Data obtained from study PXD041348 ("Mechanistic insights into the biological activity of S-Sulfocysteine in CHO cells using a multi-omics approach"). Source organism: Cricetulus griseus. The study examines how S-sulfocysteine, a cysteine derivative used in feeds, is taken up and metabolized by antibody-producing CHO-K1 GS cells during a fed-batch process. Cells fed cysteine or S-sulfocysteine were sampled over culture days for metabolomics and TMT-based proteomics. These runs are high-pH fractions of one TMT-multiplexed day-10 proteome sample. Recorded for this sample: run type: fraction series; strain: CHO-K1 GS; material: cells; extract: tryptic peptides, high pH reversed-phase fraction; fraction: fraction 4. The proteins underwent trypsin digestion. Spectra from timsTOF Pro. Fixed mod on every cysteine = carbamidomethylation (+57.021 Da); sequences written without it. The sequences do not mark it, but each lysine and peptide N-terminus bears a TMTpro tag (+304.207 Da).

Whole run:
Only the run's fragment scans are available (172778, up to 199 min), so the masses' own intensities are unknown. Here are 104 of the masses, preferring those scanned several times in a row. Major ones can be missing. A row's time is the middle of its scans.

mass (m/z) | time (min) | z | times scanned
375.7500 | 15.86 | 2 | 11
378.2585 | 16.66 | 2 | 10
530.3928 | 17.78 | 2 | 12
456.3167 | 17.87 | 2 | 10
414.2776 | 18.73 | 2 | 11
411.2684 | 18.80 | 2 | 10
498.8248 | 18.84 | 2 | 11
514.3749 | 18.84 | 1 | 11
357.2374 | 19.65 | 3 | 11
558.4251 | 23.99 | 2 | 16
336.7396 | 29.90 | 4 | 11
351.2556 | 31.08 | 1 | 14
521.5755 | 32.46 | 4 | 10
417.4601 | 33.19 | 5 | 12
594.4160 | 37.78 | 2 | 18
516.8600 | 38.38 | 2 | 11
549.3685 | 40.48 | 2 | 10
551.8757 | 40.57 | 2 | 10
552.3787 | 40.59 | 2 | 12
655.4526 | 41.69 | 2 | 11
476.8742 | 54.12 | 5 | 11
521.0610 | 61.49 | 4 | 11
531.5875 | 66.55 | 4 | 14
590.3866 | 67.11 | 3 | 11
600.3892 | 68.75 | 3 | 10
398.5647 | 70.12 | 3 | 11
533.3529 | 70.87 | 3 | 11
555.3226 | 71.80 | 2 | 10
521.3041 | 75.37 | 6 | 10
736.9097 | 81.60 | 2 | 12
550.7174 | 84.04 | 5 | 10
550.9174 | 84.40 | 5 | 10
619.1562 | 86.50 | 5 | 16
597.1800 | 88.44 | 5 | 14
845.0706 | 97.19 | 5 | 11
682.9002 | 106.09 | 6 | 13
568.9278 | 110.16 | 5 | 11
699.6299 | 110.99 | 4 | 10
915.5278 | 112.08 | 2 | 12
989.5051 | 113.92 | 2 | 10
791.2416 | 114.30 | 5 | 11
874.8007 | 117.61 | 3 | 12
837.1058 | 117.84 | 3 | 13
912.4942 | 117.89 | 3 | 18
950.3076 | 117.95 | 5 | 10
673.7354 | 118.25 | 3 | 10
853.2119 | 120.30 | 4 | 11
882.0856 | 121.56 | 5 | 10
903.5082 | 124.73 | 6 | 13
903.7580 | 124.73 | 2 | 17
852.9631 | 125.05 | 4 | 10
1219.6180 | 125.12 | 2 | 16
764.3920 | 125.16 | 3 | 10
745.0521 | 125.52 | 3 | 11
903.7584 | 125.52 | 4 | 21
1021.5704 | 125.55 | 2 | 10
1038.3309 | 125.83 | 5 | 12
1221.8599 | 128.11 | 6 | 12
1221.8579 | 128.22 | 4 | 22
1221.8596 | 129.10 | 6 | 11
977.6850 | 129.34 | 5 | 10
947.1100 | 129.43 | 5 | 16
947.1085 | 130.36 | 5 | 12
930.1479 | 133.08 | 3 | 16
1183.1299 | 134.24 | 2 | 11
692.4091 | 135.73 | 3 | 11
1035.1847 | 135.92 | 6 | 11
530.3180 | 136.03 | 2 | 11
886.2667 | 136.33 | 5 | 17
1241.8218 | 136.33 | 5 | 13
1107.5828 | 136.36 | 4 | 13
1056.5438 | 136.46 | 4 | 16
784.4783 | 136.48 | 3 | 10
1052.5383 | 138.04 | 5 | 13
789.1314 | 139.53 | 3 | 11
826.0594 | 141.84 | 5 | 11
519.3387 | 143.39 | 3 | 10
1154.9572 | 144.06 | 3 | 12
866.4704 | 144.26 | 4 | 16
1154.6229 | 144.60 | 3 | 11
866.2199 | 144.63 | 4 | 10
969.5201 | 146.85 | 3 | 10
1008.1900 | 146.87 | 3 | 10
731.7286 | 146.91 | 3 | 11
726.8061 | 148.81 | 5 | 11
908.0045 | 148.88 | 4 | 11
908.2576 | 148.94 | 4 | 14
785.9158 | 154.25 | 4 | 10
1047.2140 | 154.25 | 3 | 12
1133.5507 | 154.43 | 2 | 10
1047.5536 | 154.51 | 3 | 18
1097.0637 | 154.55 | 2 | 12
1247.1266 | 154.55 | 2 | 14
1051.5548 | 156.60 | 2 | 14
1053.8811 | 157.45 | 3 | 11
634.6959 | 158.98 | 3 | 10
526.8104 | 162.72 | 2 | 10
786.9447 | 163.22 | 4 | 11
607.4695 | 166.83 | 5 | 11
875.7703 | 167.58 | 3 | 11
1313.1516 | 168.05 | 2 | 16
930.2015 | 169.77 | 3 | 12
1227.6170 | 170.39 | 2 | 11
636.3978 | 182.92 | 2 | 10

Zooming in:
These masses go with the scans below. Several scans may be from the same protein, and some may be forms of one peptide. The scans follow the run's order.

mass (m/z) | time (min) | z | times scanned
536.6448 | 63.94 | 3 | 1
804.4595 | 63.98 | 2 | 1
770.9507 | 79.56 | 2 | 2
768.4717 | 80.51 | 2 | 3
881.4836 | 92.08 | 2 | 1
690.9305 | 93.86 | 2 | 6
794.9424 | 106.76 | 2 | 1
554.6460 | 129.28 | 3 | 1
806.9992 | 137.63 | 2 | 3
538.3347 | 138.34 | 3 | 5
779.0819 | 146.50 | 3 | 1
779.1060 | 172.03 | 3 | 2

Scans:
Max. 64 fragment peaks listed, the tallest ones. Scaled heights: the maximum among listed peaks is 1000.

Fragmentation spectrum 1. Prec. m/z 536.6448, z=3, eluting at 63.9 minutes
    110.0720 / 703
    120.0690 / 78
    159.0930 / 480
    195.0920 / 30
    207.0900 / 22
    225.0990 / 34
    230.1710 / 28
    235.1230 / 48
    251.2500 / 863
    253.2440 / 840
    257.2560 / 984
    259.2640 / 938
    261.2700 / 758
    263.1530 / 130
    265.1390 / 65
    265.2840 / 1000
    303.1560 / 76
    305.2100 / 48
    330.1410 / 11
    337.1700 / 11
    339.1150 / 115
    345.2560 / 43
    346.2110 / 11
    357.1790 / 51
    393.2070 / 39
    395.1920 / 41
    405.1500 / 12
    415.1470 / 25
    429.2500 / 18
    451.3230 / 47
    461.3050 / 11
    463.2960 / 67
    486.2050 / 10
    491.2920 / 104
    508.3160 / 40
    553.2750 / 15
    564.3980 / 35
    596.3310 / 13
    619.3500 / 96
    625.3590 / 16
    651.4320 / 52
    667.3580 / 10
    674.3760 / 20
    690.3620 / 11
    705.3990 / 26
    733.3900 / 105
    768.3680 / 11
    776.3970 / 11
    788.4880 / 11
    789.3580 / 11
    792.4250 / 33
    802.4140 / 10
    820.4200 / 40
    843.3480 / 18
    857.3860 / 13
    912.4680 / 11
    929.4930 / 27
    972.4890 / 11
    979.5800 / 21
Marked peaks: y1 451.3230, y2 564.3980, y3 651.4320, y4 788.4880, b1 491.2920, b2 619.3500, b3 733.3900, b4 820.4200, b4-H2O 802.4140, a1 463.2960, a3 705.3990, a4 792.4250, int(QNS) 330.1410, imm. H 110.0720, imm. W 159.0930, whole tag 305.2100
First choice: WQNSHSIK [99%]
From: UBC core domain-containing protein (Ube2v1, A0A8C2LR65)

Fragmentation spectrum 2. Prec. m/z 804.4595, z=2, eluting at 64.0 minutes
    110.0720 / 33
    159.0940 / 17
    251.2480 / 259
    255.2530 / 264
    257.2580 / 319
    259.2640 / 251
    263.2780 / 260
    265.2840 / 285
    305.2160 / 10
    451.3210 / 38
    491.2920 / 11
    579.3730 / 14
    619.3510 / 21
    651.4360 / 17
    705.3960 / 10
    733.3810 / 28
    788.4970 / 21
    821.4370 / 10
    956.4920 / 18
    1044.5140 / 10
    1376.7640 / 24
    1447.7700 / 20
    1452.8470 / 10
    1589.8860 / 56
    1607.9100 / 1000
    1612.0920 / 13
Same neutral mass as scan 1, in a different charge state and at about the same time. Shared peaks include that scan's b1, b2, y1, y3 and y4.
Marked peaks: y1 451.3210, y3 651.4360, y4 788.4970, b1 491.2920, b2 619.3510, b6 1044.5140, a3 705.3960, precursor 1607.9100, imm. H 110.0720, imm. W 159.0940, whole tag 305.2160
First choice: WQNSHSIK [90%]
From: UBC core domain-containing protein (Ube2v1, A0A8C2LR65)

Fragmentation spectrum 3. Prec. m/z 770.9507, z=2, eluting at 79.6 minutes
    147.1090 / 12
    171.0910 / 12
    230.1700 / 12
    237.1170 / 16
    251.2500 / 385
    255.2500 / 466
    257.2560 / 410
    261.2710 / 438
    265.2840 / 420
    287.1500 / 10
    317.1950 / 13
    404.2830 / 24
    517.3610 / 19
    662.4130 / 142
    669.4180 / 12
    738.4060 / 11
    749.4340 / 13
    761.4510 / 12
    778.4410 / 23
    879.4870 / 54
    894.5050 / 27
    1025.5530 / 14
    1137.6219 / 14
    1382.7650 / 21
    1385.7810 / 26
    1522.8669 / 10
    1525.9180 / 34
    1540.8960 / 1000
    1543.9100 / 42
Marked peaks: y3 662.4130, y7 1137.6219, b1 404.2830, b2 517.3610, b4 778.4410, b5 879.4870, precursor 1540.8960
First choice: VLCTTPNK [90%]
From: Motile sperm domain-containing protein 1 (Mospd1, A0A8C2MCH9)

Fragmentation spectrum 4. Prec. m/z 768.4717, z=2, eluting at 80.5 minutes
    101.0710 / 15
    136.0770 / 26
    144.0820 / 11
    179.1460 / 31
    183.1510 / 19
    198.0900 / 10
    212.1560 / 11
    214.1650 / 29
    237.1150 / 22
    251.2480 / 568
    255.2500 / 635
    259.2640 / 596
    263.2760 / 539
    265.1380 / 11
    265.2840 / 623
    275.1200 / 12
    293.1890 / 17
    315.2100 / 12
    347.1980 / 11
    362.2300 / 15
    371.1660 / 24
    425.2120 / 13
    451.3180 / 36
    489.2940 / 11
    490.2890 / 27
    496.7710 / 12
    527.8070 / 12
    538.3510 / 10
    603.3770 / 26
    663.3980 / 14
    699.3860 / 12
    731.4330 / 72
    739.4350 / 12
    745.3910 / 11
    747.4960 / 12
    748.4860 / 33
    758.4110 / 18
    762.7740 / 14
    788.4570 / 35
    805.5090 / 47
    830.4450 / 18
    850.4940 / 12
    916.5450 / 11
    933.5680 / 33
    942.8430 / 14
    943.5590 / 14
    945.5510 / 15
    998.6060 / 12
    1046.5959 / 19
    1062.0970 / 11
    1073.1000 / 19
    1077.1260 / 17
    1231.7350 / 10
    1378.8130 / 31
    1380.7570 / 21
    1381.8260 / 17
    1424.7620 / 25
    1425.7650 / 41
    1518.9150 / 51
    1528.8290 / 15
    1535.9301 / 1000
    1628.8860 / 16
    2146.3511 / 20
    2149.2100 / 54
Marked peaks: y1 451.3180, y2 538.3510, y4 748.4860, y5 805.5090, y6 933.5680, b2 490.2890, b3 603.3770, b4 731.4330, b5 788.4570, y6-NH3 916.5450, precursor 1535.9301, imm. Q 101.0710
First choice: GQLQGPISK [90%]
From: acylphosphatase (I79_009422, G3HFQ8)

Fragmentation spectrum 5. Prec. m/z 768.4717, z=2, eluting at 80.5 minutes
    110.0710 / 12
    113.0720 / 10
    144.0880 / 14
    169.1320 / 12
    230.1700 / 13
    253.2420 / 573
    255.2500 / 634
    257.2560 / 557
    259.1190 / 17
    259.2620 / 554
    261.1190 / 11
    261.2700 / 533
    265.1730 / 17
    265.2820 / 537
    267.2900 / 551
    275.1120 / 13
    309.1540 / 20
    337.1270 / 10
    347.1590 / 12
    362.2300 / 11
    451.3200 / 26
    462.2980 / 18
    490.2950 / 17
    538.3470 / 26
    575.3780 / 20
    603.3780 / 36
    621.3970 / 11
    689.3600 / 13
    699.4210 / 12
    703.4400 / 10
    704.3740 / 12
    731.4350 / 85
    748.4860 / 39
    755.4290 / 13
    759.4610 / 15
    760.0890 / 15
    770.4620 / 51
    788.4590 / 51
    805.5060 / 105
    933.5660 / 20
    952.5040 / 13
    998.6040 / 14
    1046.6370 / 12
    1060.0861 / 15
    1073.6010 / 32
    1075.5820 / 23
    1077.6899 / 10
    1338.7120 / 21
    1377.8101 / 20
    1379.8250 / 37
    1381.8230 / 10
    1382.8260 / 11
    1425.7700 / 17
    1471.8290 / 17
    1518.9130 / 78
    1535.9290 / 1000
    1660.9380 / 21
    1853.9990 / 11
The same precursor as scan 4 and at about the same time. Recurring here: that scan's b3, b4, b5, y1, y2, y4, y5 and y6.
Marked peaks: y1 451.3200, y2 538.3470, y4 748.4860, y5 805.5060, y6 933.5660, y7 1046.6370, b1 362.2300, b2 490.2950, b3 603.3780, b4 731.4350, b5 788.4590, b7 998.6040, b5-H2O 770.4620, a2 462.2980, a3 575.3780, a4 703.4400, precursor-H2O^2 759.4610, precursor 1535.9290
First choice: GQLQGPISK [90%]
From: acylphosphatase (I79_009422, G3HFQ8)

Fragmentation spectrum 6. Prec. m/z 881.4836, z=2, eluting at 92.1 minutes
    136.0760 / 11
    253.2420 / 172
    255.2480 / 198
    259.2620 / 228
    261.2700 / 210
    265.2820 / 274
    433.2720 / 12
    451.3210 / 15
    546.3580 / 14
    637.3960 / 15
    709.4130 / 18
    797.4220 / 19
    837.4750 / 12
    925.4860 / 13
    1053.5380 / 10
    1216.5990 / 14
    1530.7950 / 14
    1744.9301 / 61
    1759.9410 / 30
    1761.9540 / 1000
Marked peaks: y1 451.3210, y2 637.3960, y3 797.4220, y4 925.4860, y5 1053.5380, y6 1216.5990, b1 433.2720, b2 546.3580, b3 709.4130, b4 837.4750, precursor 1761.9540, imm. Y 136.0760
First choice: QIYQQCWK [90%]
From: MAC-inhibitory protein (Cd59, A0A9J7H2U5)

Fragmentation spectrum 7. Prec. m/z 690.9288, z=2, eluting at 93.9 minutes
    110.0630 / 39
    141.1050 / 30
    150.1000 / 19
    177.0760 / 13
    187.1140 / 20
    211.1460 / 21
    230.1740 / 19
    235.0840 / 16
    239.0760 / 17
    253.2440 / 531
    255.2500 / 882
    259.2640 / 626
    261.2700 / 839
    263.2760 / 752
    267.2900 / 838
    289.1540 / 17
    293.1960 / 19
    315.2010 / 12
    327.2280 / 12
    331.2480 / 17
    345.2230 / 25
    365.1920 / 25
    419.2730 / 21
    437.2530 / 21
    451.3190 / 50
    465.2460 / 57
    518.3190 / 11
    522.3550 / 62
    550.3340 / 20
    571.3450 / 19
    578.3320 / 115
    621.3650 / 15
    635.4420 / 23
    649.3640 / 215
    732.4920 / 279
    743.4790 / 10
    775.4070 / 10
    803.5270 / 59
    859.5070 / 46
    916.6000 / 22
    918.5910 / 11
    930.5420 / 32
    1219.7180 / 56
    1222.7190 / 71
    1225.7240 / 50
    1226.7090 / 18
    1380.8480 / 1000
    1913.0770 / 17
Marked peaks: y1 451.3190, y4 732.4920, y5 803.5270, y6 916.6000, b1 465.2460, b2 578.3320, b3 649.3640, b6 930.5420, a1 437.2530, a2 550.3340, a3 621.3650, precursor 1380.8480
First choice: CLAALPK [90%]
From: Supervillin (Svil, A0A8C2LUD8)

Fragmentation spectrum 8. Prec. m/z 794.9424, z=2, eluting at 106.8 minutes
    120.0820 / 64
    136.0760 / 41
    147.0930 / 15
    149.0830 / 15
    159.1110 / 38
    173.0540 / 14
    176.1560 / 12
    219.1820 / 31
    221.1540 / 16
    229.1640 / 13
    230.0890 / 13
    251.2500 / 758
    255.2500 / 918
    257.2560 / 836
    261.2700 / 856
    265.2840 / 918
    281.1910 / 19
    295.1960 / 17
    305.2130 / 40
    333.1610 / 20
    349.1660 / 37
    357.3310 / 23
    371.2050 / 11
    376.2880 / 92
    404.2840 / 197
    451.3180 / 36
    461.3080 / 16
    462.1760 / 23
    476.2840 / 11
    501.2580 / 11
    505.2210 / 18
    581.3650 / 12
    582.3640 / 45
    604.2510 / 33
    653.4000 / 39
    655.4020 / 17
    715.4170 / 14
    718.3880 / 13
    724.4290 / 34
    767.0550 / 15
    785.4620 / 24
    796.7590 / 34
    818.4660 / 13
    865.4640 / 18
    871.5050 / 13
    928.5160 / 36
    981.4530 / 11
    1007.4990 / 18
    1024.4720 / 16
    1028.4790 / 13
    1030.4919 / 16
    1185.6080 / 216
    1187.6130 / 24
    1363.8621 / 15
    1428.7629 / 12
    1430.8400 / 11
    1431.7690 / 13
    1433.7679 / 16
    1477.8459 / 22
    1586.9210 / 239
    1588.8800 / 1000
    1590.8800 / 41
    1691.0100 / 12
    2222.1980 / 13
Marked peaks: y1 451.3180, y2 582.3640, y3 653.4000, y4 724.4290, y5 871.5050, y6 928.5160, y8 1185.6080, b1 404.2840, b4 718.3880, b5 865.4640, a1 376.2880, precursor 1588.8800, imm. F 120.0820, whole tag 305.2130
First choice: VPCGFAAMK [90%]
From: alpha-1,2-Mannosidase (Edem3, A0A8C2LLA7)

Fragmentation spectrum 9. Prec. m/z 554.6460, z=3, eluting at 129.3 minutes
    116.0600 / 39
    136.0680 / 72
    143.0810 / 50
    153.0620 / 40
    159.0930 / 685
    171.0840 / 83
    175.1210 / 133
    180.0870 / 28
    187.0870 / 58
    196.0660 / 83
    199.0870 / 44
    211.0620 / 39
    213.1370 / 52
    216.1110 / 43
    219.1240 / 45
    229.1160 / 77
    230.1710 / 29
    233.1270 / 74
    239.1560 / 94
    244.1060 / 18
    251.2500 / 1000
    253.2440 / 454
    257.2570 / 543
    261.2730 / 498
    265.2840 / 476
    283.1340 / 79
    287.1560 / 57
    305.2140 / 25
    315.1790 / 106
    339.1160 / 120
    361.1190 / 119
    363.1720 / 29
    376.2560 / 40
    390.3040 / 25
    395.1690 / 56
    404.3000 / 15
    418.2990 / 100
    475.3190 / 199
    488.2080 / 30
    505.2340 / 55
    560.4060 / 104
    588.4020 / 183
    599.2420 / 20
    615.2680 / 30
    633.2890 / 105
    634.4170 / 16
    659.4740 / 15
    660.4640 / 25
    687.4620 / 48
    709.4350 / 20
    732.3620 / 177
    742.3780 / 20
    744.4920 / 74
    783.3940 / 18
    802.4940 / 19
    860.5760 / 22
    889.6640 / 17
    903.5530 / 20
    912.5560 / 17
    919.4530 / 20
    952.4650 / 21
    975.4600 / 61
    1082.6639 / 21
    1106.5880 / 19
Marked peaks: y1 175.1210, y4 505.2340, y5 633.2890, y6 732.3620, y8 975.4600, b1 418.2990, b2 475.3190, b3 588.4020, b5 744.4920, y4-NH3 488.2080, b6-H2O 912.5560, a1 390.3040, a3 560.4060, imm. W 159.0930, whole tag 305.2140
First choice: LGLVGWVQNTDR [99%]
From: acylphosphatase (I79_009422, G3HFQ8)

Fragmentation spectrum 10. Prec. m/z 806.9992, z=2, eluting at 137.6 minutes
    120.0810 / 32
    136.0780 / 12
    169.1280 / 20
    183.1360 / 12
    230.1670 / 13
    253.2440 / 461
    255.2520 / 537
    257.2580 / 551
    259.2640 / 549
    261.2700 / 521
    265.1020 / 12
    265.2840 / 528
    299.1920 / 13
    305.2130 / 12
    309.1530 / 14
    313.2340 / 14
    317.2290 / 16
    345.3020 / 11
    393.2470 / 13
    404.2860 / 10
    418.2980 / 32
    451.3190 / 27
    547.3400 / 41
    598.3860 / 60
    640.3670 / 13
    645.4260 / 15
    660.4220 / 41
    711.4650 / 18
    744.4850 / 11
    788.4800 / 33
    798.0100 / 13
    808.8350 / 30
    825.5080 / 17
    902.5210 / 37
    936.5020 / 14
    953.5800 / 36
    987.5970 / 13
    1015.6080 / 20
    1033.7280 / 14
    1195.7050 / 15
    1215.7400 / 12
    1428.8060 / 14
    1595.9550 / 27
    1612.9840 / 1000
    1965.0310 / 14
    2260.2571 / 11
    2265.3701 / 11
Marked peaks: y1 451.3190, y2 598.3860, y3 711.4650, y4 825.5080, y5 953.5800, y7 1195.7050, b1 418.2980, b2 547.3400, b3 660.4220, b4 788.4800, b5 902.5210, b6 1015.6080, precursor 1612.9840, imm. F 120.0810, whole tag 305.2130
First choice: IEIQNIFK [90%]
From: BAG family molecular chaperone regulator 5 (Bag5, A0A9J7G020)

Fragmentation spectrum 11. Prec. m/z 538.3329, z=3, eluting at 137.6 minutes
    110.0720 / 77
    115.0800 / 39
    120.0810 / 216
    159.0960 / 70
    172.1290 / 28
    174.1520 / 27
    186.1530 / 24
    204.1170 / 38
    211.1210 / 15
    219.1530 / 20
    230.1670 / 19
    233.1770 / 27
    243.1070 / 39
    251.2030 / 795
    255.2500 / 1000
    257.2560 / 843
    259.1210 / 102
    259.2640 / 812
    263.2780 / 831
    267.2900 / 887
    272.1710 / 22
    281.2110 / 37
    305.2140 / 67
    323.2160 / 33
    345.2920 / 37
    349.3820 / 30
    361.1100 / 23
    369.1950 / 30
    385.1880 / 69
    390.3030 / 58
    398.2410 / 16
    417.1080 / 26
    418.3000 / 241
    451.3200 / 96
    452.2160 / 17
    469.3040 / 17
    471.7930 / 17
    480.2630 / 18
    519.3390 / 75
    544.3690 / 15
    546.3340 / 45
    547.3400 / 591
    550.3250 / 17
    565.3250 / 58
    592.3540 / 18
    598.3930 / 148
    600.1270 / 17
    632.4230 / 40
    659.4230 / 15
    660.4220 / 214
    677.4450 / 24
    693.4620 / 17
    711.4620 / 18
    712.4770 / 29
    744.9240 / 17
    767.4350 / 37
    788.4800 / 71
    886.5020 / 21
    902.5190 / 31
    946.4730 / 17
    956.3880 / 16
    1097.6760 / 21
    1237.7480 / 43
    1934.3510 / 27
The same neutral mass as scan 10, at another charge and at about the same time. Recurring here: that scan's b1, b2, b3, b4, b5, y1, y2 and y3.
Marked peaks: y1 451.3200, y2 598.3930, y3 711.4620, b1 418.3000, b2 547.3400, b3 660.4220, b4 788.4800, b5 902.5190, y3-H2O 693.4620, a1 390.3030, a2 519.3390, a3 632.4230, imm. F 120.0810, whole tag 305.2140
First choice: IEIQNIFK [99%]
From: BAG family molecular chaperone regulator 5 (Bag5, A0A9J7G020)

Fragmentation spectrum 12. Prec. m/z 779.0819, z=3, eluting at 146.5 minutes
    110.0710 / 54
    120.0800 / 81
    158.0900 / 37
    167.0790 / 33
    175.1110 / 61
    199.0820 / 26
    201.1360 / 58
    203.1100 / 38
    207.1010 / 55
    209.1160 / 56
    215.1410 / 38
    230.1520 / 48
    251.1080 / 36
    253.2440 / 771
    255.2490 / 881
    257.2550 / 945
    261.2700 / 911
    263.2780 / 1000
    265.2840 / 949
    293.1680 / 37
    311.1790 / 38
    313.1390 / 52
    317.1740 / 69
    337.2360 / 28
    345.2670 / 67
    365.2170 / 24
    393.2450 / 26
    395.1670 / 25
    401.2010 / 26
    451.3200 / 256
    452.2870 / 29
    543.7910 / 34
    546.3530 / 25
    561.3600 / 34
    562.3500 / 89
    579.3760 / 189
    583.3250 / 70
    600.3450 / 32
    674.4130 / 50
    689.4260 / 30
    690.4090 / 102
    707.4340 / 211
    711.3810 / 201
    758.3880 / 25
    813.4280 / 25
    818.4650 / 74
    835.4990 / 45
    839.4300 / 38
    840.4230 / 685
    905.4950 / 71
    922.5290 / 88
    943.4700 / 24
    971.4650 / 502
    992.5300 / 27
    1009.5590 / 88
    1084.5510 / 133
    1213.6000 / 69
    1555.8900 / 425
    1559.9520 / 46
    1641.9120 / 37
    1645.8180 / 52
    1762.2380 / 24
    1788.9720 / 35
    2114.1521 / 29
Marked peaks: y1 451.3200, y2 579.3760, y3 707.4340, y4 835.4990, y5 922.5290, y6 1009.5590, b1 452.2870, b2 583.3250, b3 711.3810, b4 840.4230, b5 971.4650, b6 1084.5510, b7 1213.6000, y2-NH3 562.3500, y3-H2O 689.4260, y3-NH3 690.4090, y4-NH3 818.4650, y5-NH3 905.4950, y6-NH3 992.5300, a5 943.4700, imm. F 120.0800
First choice: FMQEMIELSSQQQK [99%]
From: alpha-1,2-Mannosidase (Edem3, A0A8C2LLA7)

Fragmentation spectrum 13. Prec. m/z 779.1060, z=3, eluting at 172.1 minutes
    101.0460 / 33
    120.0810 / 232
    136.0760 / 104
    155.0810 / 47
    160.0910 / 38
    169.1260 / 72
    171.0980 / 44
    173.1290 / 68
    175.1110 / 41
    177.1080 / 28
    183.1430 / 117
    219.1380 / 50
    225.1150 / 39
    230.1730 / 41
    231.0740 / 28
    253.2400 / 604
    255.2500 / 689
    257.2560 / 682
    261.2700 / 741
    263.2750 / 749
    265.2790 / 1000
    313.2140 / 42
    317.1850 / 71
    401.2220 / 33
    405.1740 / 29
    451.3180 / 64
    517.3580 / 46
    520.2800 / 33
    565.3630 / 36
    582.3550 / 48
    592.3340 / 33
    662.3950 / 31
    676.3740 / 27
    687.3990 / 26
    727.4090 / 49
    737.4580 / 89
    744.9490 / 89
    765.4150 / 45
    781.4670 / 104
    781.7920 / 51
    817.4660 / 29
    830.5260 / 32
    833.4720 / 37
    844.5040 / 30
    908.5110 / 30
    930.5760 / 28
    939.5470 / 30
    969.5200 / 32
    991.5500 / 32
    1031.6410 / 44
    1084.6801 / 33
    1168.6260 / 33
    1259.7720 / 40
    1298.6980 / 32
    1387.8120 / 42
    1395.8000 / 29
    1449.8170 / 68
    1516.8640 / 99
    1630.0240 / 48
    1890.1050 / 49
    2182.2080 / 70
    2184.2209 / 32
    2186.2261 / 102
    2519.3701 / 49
Marked peaks: y1 451.3180, y13^2 908.5110, imm. F 120.0810
First choice: SAGSLFPHHGTFEVIK [30%]
From: Mediator of RNA polymerase II transcription subunit 17 (Med17, G3HSP6), if the peptide is right

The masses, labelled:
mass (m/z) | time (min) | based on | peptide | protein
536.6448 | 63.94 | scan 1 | WQNSHSIK | Ube2v1
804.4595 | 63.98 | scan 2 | WQNSHSIK | Ube2v1
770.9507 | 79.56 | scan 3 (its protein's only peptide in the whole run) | VLCTTPNK | Mospd1 (rests on one peptide)
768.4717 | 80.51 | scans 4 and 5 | GQLQGPISK | acylphosphatase (G3HFQ8)
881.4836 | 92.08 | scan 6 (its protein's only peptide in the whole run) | QIYQQCWK | Cd59 (rests on one peptide)
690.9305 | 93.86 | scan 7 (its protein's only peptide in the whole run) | CLAALPK | Svil (rests on one peptide)
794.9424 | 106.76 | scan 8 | VPCGFAAMK | Edem3
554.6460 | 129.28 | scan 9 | LGLVGWVQNTDR | acylphosphatase (G3HFQ8)
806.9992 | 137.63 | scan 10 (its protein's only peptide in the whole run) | IEIQNIFK | Bag5 (rests on one peptide)
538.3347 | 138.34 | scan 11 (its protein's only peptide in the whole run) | IEIQNIFK | Bag5 (rests on one peptide)
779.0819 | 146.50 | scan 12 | FMQEMIELSSQQQK | Edem3
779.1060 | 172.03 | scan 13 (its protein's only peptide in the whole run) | SAGSLFPHHGTFEVIK (only a guess) | Med17, if the peptide is right (rests on one peptide)

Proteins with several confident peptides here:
- Scans 4, 5 and 9: 2 peptides of acylphosphatase (I79_009422, G3HFQ8). These scans cover residues 71-82 and 87-95 of its 1533 residues.
- Scans 8 and 12: 2 peptides of alpha-1,2-Mannosidase (Edem3, A0A8C2LLA7). These scans cover residues 440-448 and 629-642 of its 948 residues.